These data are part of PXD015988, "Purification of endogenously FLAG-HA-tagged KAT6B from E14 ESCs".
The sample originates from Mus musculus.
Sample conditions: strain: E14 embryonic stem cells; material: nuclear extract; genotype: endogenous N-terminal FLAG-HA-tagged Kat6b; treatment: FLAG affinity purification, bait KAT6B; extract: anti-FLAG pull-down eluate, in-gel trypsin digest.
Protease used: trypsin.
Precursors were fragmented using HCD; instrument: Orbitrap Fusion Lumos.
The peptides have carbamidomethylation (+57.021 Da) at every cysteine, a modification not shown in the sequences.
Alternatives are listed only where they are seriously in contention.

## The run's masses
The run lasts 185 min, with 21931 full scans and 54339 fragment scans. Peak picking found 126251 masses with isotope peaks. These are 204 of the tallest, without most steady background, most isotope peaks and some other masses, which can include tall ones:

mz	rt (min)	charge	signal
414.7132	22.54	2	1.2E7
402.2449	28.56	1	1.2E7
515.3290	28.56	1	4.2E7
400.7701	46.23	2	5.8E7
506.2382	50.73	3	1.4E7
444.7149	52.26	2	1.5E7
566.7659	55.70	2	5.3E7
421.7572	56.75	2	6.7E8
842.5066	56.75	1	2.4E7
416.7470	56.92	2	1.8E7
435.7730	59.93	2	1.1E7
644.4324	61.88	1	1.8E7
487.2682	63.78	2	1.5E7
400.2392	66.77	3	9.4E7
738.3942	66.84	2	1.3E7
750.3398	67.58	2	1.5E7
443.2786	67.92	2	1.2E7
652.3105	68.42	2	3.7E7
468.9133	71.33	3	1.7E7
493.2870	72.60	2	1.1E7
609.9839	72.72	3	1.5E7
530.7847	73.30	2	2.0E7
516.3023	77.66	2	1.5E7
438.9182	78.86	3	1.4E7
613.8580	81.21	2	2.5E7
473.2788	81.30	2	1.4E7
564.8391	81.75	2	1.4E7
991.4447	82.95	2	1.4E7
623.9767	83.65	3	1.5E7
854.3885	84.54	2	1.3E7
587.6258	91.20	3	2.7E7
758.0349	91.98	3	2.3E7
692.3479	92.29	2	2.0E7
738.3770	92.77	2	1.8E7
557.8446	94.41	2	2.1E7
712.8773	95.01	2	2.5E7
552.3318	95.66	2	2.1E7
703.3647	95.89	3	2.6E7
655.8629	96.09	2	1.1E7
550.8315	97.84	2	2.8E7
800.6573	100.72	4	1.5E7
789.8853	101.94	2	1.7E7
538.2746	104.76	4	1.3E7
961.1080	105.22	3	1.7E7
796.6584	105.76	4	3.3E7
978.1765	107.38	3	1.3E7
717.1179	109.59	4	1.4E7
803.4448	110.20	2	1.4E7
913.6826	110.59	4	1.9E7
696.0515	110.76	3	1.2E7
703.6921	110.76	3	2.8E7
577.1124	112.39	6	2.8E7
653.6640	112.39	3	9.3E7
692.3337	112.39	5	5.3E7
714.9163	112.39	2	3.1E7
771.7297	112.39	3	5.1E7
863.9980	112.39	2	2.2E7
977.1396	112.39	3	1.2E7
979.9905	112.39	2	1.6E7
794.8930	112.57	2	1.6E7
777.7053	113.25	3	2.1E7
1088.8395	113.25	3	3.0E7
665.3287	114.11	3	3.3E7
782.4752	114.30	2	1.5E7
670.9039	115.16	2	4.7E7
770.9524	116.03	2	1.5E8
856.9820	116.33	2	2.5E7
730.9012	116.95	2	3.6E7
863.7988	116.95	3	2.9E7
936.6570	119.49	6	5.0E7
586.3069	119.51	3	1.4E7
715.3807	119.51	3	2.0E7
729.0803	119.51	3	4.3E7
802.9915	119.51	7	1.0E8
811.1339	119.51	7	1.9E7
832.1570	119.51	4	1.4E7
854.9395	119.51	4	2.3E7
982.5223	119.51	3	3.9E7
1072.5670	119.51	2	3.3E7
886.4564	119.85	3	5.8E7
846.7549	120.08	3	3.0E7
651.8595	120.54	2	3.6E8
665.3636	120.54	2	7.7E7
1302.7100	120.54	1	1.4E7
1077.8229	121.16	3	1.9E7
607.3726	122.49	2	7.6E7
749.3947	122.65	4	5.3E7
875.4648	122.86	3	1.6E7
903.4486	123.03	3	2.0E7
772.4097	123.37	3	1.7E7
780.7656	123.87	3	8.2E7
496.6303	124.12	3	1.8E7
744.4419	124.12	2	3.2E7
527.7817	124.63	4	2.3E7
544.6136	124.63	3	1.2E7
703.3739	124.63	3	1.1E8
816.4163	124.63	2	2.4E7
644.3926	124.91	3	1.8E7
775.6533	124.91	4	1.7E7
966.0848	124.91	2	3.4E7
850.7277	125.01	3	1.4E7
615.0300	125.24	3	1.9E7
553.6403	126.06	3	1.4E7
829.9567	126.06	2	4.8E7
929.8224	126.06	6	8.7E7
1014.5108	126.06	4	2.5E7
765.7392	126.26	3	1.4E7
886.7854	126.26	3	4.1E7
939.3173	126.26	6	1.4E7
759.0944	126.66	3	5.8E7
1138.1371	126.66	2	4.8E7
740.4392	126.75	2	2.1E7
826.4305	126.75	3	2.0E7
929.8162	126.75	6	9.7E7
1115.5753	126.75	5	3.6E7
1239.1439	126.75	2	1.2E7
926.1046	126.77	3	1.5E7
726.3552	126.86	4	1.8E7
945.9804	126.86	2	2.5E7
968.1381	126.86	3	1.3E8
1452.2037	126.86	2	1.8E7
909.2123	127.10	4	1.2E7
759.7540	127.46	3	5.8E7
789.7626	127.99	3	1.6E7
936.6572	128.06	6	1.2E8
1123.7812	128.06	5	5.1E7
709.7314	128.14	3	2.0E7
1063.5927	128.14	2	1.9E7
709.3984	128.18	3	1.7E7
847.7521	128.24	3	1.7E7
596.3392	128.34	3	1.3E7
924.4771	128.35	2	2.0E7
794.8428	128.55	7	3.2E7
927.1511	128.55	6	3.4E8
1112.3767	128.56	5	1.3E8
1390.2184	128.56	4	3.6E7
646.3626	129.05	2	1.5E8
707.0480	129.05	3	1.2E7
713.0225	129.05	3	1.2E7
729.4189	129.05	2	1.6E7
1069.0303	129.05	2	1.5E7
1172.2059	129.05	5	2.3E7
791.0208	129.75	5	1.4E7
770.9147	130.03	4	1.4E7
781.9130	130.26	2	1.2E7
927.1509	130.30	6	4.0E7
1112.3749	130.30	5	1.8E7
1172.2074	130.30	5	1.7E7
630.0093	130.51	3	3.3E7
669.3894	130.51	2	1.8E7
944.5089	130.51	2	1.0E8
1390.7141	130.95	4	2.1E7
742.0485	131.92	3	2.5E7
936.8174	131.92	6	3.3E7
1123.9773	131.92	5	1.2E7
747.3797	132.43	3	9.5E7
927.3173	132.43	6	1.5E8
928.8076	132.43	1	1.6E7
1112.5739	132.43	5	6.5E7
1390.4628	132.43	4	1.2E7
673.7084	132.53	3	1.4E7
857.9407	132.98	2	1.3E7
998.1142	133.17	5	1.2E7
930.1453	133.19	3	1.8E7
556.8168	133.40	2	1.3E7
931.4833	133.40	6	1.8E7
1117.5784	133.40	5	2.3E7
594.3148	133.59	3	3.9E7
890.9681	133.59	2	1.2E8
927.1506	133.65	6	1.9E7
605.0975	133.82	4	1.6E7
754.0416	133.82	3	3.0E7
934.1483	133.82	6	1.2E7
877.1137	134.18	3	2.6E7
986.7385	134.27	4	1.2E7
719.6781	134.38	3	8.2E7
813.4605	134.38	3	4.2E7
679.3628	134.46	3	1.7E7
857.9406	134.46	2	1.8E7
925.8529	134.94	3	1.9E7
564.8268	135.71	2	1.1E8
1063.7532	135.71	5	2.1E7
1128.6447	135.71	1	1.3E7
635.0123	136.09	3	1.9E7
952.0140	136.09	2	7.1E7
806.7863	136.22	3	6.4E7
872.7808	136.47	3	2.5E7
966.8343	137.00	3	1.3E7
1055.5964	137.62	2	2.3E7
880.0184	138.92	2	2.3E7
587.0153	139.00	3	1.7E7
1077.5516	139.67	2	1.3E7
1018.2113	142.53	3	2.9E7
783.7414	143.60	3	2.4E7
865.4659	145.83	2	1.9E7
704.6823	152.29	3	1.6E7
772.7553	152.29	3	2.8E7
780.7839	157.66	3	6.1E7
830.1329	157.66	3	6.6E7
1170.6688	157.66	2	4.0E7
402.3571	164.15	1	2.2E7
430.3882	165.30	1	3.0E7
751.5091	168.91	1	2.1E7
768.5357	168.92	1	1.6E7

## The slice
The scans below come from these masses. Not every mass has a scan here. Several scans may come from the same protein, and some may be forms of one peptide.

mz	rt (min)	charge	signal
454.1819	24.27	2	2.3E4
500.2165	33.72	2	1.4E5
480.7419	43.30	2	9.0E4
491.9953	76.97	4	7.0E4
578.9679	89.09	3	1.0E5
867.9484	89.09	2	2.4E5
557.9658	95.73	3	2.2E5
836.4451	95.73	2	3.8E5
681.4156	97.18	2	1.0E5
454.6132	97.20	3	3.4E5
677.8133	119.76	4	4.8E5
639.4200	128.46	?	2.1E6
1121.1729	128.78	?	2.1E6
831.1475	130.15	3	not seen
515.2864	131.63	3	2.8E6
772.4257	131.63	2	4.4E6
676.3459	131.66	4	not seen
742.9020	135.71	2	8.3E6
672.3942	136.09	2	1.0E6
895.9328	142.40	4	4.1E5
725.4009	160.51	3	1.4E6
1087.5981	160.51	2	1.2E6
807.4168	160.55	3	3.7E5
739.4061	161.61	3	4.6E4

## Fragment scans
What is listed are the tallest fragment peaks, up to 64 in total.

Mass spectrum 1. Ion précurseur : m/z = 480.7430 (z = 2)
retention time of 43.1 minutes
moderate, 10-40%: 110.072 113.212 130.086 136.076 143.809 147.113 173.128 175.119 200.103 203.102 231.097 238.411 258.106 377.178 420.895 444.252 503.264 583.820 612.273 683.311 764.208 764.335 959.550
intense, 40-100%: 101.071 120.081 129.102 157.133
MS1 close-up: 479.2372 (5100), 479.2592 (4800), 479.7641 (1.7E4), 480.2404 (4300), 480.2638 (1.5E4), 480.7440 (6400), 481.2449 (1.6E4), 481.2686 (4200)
Best hit: no peptide assigned

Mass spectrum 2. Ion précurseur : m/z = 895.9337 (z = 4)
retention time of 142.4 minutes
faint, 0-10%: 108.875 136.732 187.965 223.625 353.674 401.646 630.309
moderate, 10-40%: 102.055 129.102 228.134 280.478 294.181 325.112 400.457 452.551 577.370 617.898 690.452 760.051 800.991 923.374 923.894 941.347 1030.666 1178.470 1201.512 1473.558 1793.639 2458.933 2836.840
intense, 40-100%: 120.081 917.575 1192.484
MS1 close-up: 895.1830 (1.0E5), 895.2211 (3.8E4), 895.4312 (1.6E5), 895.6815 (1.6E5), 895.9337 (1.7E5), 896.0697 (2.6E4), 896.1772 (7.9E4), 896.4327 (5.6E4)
Best hit: EATSHFQESEPFSHTEPEENSFLNLLGLIFK at M+3
Probability correct: 50%
Alternatives: anything else (confidence 50%)
Peaks accounted for:
- 120.081: imm. F
- 1192.484: b21-NH3^2
- 917.575: y8
- 577.370: y5
- 690.452: y6
- 1030.666: y9
- 294.181: y2
- 129.102: y1-H2O
- 800.991: b21^3
- 102.055: a1
- 228.134: internal LN

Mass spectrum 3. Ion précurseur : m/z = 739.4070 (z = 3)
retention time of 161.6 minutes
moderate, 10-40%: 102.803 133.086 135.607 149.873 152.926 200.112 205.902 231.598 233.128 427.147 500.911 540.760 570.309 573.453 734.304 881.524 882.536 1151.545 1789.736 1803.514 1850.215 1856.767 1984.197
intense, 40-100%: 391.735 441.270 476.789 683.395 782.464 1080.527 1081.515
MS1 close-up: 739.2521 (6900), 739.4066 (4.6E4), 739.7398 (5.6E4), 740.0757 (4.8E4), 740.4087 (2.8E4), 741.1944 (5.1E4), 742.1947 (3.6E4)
Best hit: no confident match

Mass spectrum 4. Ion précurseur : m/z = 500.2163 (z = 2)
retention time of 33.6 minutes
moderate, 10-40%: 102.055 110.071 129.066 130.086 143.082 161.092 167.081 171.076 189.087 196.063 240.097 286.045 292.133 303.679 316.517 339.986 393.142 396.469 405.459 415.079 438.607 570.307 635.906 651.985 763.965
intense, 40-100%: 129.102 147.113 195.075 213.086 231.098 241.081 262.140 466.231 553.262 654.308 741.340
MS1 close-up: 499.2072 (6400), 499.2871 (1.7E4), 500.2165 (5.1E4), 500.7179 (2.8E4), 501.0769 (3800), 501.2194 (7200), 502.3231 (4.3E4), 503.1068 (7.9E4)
Best hit: EESTSGFDK
Probability correct: 99%
Alternatives: none
Peaks accounted for:
- 553.262: y5
- 741.340: y7
- 147.113: y1
- 241.081: b2-H2O
- 466.231: y4
- 262.140: y2
- 129.102: y1-H2O
- 654.308: y6
- 231.098: a2
- 130.086: y1-NH3
- 102.055: a1
- 161.092: internal ST-CO
- 171.076: internal ST-H2O
- 189.087: internal ST

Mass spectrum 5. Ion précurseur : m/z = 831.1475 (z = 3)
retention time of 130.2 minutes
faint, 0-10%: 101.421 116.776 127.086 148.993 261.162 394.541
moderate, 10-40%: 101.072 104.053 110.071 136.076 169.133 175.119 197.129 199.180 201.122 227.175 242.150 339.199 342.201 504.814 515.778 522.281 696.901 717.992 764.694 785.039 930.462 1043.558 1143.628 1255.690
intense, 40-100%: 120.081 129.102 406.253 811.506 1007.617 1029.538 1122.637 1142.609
Best hit: VKGQVSEMAVLLIDPVPQIAALAK at M+1
Probability correct: 90%
Alternatives: none
Peaks accounted for:
- 811.506: y8
- 1007.617: y10
- 1122.637: y11
- 406.253: y8^2
- 1029.538: b10
- 129.102: y1-H2O
- 1142.609: b11
- 169.133: internal PV-CO
- 1255.690: b12
- 199.180: internal LL-CO
- 930.462: b9
- 227.175: internal LL
- 201.122: y2-NH3
- 197.129: internal PV
- 342.201: internal LID
- 104.053: imm. M
- 339.199: internal PQI
- 242.150: internal QI
- 101.072: imm. Q

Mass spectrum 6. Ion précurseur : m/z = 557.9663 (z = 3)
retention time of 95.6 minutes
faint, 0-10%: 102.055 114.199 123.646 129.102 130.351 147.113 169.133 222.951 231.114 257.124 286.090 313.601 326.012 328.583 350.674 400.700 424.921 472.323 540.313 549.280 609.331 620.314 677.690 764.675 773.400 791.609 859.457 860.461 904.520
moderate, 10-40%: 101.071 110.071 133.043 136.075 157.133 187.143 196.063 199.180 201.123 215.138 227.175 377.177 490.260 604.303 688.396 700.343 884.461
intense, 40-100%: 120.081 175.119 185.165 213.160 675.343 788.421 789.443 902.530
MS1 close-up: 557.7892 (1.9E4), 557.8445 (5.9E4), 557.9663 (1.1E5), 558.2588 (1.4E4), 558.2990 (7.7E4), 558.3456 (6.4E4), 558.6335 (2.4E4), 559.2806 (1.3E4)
Best hit: LAQQVCLAIANISDR
Probability correct: 99%
Alternatives: none
Peaks accounted for:
- 175.119: y1
- 675.343: y6
- 788.421: y7
- 604.303: y5
- 377.177: y3
- 700.343: b6
- 490.260: y4
- 101.071: imm. Q
- 133.043: imm. C(cam)
- 884.461: b8
- 157.133: a2
- 860.461: y8+i
- 859.457: y8
- 540.313: b5
Likely co-fragmented peptide: VLITTDLLAR, charge 2, m/z 557.84; its peaks: b2 213.160, y4 472.323, y6 688.396, y7 789.443, y8 902.530

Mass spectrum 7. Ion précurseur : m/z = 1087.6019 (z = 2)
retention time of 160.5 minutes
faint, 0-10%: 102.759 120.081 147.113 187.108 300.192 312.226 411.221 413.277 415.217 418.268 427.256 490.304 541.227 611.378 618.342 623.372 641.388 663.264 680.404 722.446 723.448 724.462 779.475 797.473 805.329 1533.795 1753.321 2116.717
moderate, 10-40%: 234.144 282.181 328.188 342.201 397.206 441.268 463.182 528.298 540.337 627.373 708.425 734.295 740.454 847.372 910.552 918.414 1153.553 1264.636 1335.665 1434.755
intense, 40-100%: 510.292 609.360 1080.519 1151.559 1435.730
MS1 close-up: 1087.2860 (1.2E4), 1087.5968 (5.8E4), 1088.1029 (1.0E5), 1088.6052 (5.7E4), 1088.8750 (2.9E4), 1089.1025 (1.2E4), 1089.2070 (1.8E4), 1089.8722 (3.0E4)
Best hit: LSVLDLVVALAPYSDEAAISK
Probability correct: 99%
Alternatives: none
Peaks accounted for:
- 1080.519: y10
- 1151.559: y11
- 510.292: b5-H2O
- 1335.665: y13
- 1434.755: y14
- 1264.636: y12
- 528.298: b5
- 234.144: y2
- 328.188: internal VLD
- 282.181: b3-H2O
- 441.268: internal VLDL
- 740.454: b7
- 910.552: b9
- 463.182: internal PYSD
- 342.201: internal LDL
- 1533.795: y15
- 641.388: b6
- 300.192: b3
- 415.217: internal SVLD
- 623.372: b6-H2O
- 413.277: b4
- 418.268: y4
- 618.342: y6
- 147.113: y1
- 663.264: internal PYSDEA
- 722.446: b7-H2O
- 312.226: internal LVV
- 187.108: internal SV
- 427.256: internal DLVV

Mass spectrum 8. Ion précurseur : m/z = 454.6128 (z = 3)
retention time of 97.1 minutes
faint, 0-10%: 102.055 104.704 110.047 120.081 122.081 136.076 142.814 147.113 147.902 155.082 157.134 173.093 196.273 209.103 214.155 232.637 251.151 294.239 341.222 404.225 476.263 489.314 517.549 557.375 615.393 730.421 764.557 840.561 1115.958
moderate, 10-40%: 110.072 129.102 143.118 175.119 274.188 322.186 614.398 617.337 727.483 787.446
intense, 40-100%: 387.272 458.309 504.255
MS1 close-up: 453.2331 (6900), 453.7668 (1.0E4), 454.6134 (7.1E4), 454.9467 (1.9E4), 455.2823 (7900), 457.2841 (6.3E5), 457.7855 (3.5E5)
Best hit: EAIAHLLGVALVR
Probability correct: 99%
Alternatives: none
Peaks accounted for:
- 458.309: y4
- 504.255: b5-H2O
- 387.272: y3
- 787.446: b8-H2O
- 274.188: y2
- 614.398: y6
- 617.337: b6-H2O
- 175.119: y1
- 110.072: imm. H
- 322.186: internal IAH
- 727.483: y7
- 173.093: a2
- 730.421: b7-H2O
- 209.103: internal AH
- 102.055: a1
- 840.561: y8
- 489.314: y9^2
- 557.375: y5
- 251.151: internal HL

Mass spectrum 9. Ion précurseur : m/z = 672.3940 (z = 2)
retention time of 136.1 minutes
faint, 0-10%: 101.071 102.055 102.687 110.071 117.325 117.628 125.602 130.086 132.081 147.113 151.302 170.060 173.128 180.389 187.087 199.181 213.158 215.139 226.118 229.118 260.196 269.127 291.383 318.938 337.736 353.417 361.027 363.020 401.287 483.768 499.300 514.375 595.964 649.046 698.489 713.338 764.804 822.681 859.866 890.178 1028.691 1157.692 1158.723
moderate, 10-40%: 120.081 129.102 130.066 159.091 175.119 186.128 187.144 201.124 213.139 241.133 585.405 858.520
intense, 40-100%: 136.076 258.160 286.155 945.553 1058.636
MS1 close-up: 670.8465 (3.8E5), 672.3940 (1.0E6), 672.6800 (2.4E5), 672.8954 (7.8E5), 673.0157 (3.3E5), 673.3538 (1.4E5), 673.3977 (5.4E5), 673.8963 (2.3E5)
Best hit: WVLSCLAILLR
Probability correct: 99%
Alternatives: none
Peaks accounted for:
- 258.160: a2
- 1058.636: y9
- 945.553: y8
- 286.155: b2
- 159.091: imm. W
- 175.119: y1
- 585.405: y5
- 858.520: y7
- 201.124: internal LS
- 698.489: y6
- 1157.692: y10
- 173.128: internal LS-CO
- 401.287: y3
- 514.375: y4
- 213.158: internal VL

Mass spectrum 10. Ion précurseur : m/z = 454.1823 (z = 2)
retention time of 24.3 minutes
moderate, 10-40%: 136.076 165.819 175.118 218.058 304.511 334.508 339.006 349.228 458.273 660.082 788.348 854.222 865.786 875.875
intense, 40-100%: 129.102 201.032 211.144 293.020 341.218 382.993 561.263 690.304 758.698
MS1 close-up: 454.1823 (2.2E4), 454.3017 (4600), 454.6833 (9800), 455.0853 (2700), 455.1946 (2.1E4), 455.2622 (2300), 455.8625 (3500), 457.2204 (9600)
Best hit: GCEAEADR
Probability correct: 90%
Alternatives: none
Peaks accounted for:
- 690.304: y6
- 561.263: y5
- 175.118: y1
- 218.058: b2

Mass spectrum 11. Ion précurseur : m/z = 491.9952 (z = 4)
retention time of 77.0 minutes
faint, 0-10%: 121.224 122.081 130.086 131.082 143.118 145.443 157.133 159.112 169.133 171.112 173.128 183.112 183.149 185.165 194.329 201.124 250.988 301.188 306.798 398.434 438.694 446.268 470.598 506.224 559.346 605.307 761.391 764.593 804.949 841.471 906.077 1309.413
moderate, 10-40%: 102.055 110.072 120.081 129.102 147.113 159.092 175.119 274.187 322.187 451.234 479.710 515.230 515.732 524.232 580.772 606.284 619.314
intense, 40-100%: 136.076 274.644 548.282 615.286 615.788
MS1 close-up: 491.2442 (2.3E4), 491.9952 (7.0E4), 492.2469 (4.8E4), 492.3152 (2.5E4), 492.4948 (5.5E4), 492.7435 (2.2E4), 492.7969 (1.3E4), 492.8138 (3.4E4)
Best hit: EEWHGHVTALSVAPEFR
Probability correct: 90%
Alternatives: none
Peaks accounted for:
- 548.282: y4
- 274.644: y4^2
- 615.788: b11-H2O^2+i
- 615.286: b11-H2O^2
- 524.232: b9^2
- 120.081: imm. F
- 322.187: y2
- 175.119: y1
- 515.732: b9-H2O^2+i
- 515.230: b9-H2O^2
- 580.772: b10^2
- 451.234: y3
- 619.314: y5
- 479.710: b8-H2O^2
- 102.055: a1
- 110.072: imm. H
- 159.092: imm. W
- 173.128: internal VT-CO
- 183.112: internal VT-H2O
- 143.118: internal VA-CO
- 201.124: internal VT
- 171.112: internal VA

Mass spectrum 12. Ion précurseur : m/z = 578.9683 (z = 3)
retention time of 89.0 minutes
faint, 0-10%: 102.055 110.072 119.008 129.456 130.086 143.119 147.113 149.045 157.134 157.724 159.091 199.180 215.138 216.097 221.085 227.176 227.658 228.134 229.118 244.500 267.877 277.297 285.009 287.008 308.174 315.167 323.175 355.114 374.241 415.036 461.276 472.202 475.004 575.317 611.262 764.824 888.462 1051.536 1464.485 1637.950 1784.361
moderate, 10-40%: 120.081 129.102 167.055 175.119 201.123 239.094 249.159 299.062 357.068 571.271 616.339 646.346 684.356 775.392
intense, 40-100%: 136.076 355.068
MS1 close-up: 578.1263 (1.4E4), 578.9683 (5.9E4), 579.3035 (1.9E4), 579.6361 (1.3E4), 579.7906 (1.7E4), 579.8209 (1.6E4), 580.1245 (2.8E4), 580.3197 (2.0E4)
Best hit: VEAGDVIYIEANSGAVK
Probability correct: 99%
Alternatives: none
Peaks accounted for:
- 136.076: imm. Y
- 775.392: y8
- 129.102: y1-H2O
- 646.346: y7
- 201.123: a2
- 571.271: b6
- 684.356: b7
- 472.202: b5
- 147.113: y1
- 1051.536: y10
- 102.055: imm. E
- 130.086: y1-NH3
- 575.317: y6
- 315.167: y7-NH3^2
- 461.276: y5
- 228.134: internal GAV
- 229.118: b2
- 216.097: internal SGA
- 374.241: y4

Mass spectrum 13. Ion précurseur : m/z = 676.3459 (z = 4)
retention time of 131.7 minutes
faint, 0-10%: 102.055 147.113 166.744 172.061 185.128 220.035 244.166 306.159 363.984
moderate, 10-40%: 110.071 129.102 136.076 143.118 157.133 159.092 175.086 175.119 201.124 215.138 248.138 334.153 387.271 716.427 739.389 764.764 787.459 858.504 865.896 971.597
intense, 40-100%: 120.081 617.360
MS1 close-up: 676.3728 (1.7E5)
Best hit: FWESNSAAHKEICAVLAAVTEVIR at M+1
Probability correct: 70%
Alternatives: FWESN[Deamidated]SAAHKEICAVLAAVTEVIR (confidence 20%)
Deamidation and a 13C precursor both add about 1 Da.
Fragments explained for the leading candidate:
- 120.081: imm. F
- 617.360: y5
- 334.153: b2
- 787.459: y7
- 858.504: y8
- 716.427: y6
- 110.071: imm. H
- 175.119: y1
- 157.133: internal LA-CO
- 159.092: imm. W
- 865.896: b15^2
- 971.597: y9
- 387.271: y3
- 201.124: internal VT
- 306.159: a2
- 102.055: imm. E
- 185.128: internal LA

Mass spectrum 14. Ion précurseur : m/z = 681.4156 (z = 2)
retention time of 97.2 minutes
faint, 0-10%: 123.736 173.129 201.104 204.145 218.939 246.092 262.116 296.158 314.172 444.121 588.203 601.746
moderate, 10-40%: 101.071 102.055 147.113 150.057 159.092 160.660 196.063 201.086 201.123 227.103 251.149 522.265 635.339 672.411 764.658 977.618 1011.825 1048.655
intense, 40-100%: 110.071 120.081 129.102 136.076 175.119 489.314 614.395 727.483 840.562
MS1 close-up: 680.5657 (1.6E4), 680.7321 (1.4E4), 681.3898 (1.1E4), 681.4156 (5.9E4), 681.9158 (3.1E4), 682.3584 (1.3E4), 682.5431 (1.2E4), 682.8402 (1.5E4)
The same neutral mass as scan 8, in a different charge state and at about the same time. Recurring here: that scan's y1, y6, y7, y8 and y9^2.
Best hit: EAIAHLLGVALVR
Probability correct: 99%
Alternatives: none
Peaks accounted for:
- 727.483: y7
- 110.071: imm. H
- 840.562: y8
- 489.314: y9^2
- 175.119: y1
- 614.395: y6
- 201.086: b2
- 672.411: parent-H2O^2
- 977.618: y9
- 251.149: internal HL
- 1048.655: y10
- 102.055: a1
- 522.265: b5
- 635.339: b6
- 314.172: b3
- 296.158: b3-H2O

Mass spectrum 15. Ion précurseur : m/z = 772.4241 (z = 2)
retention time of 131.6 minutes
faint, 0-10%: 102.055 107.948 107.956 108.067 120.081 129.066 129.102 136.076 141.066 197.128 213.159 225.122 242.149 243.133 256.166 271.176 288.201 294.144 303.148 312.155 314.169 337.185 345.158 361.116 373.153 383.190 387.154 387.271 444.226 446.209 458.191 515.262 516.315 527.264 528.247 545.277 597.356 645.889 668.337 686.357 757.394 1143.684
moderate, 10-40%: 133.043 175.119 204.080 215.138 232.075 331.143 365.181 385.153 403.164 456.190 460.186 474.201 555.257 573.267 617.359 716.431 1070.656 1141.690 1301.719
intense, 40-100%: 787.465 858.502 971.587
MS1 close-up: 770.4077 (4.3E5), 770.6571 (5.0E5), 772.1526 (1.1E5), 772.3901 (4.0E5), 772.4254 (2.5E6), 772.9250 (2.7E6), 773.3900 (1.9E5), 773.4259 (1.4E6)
Best hit: EICAVLAAVTEVIR
Probability correct: 90%
Alternatives: none
Peaks accounted for:
- 971.587: y9
- 858.502: y8
- 787.465: y7
- 385.153: b3-H2O
- 1070.656: y10
- 133.043: imm. C(cam)
- 456.190: b4-H2O
- 215.138: a2
- 331.143: internal CAV
- 232.075: internal CA
- 474.201: b4
- 716.431: y6
- 617.359: y5
- 1141.690: y11
- 175.119: y1
- 403.164: b3
- 573.267: b5
- 1301.719: y12
- 204.080: internal CA-CO
- 555.257: b5-H2O
- 243.133: b2
- 387.271: y3
- 516.315: y4
- 545.277: a5
- 288.201: y2
- 225.122: b2-H2O
- 444.226: internal ICAV
- 345.158: internal ICA
- 102.055: a1
- 242.149: internal AAV
- 757.394: b7
- 446.209: a4
- 271.176: y2-NH3
- 668.337: b6-H2O
- 256.166: internal LAA
- 686.357: b6
- 213.159: internal VL

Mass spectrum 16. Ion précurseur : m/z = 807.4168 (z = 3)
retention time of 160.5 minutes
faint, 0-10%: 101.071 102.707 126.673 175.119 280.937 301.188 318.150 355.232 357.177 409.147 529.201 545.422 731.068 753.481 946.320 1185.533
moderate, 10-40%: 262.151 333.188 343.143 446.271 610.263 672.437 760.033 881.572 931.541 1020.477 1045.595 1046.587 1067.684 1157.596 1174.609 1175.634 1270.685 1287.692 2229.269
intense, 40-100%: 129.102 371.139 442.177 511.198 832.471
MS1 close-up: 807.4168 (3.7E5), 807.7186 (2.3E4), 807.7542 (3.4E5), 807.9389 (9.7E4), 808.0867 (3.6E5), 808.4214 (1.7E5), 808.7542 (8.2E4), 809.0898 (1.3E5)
Best hit: GLM[Oxidation]GTSTVEQLLENVCLLLASR
Probability correct: 90%
Alternatives: none
Peaks accounted for:
- 832.471: y7
- 333.188: y3
- 1174.609: y10
- 672.437: y6
- 262.151: y2
- 446.271: y4
- 1020.477: b10
- 1287.692: y11
- 931.541: y8
- 1270.685: y11-NH3
- 1157.596: y10-NH3
- 1045.595: y9
- 318.150: b3
- 355.232: internal QLL
- 175.119: y1
- 101.071: imm. Q
- 357.177: internal VEQ

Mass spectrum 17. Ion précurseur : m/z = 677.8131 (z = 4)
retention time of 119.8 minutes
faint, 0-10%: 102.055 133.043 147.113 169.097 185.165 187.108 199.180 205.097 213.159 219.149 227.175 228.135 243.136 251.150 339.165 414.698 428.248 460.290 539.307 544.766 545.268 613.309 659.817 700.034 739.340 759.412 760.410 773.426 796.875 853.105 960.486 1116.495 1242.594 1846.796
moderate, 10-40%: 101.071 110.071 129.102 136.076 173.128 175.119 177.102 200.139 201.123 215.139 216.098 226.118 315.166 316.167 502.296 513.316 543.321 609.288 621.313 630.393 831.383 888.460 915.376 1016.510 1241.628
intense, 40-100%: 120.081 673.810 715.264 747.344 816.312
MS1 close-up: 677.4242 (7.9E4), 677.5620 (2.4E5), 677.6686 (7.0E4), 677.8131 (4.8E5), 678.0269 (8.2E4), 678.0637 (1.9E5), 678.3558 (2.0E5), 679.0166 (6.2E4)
Best hit: HLWNHSAIEEEFVSLVTGCCYR at M+1
Probability correct: 90%
Alternatives: none
Peaks accounted for:
- 120.081: imm. F
- 673.810: b11^2
- 816.312: y6
- 747.344: b12^2
- 715.264: y5
- 175.119: y1
- 609.288: b10^2
- 831.383: b14-H2O^2
- 110.071: imm. H
- 201.123: internal SL
- 215.139: internal IE-CO
- 915.376: y7
- 173.128: internal SL-CO
- 136.076: imm. Y
- 414.698: b7-H2O^2
- 133.043: imm. C(cam)
- 102.055: imm. E
- 213.159: internal LV
- 545.268: b9^2+i
- 243.136: internal IE
- 169.097: internal VS-H2O
- 185.165: internal LV-CO
- 796.875: b13^2
- 187.108: internal VS
- 251.150: b2
- 544.766: b9^2

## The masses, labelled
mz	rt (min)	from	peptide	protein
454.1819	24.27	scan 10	GCEAEADR	Rrp12
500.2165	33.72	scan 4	EESTSGFDK	Thrap3
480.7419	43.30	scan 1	unknown	-
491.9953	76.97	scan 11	EEWHGHVTALSVAPEFR	Naa20
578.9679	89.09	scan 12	VEAGDVIYIEANSGAVK	Ruvbl1
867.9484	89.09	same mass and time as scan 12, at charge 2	VEAGDVIYIEANSGAVK	Ruvbl1
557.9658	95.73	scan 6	LAQQVCLAIANISDR	Ncapd2
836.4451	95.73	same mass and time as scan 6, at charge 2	LAQQVCLAIANISDR	Ncapd2
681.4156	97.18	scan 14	EAIAHLLGVALVR	Ncapd2
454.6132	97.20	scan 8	EAIAHLLGVALVR	Ncapd2
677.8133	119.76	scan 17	HLWNHSAIEEEFVSLVTGCCYR at M+1	Ncapd2
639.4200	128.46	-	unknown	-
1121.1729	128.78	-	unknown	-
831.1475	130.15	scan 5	VKGQVSEMAVLLIDPVPQIAALAK at M+1	Ncapd2
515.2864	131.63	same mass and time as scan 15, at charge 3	EICAVLAAVTEVIR	Rrp12
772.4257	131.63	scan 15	EICAVLAAVTEVIR	Rrp12
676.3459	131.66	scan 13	FWESNSAAHKEICAVLAAVTEVIR at M+1 (uncertain)	Rrp12
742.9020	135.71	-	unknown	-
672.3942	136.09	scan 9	WVLSCLAILLR	Rrp12
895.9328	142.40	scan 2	EATSHFQESEPFSHTEPEENSFLNLLGLIFK at M+3 (uncertain)	Ncapd2, if the peptide is right
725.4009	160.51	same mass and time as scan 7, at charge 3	LSVLDLVVALAPYSDEAAISK	Rrp12
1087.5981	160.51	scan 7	LSVLDLVVALAPYSDEAAISK	Rrp12
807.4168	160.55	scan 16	GLM[Oxidation]GTSTVEQLLENVCLLLASR	Rrp12
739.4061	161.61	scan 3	unknown	-

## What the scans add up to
- Scans 5, 6, 8, 14 and 17: 4 peptides of Condensin complex subunit 1 (Ncapd2, Q8K2Z4). These scans cover residues 183-204, 221-233, 801-815 and 1117-1140 of its 1392 residues. Scan 2 may belong here too.
- Scans 7, 9, 10, 13, 15 and 16: 6 peptides of RRP12-like protein (Rrp12, Q6P5B0). These scans cover residues 113-136, 212-222, 673-680, 752-772 and 934-955 of its 1295 residues.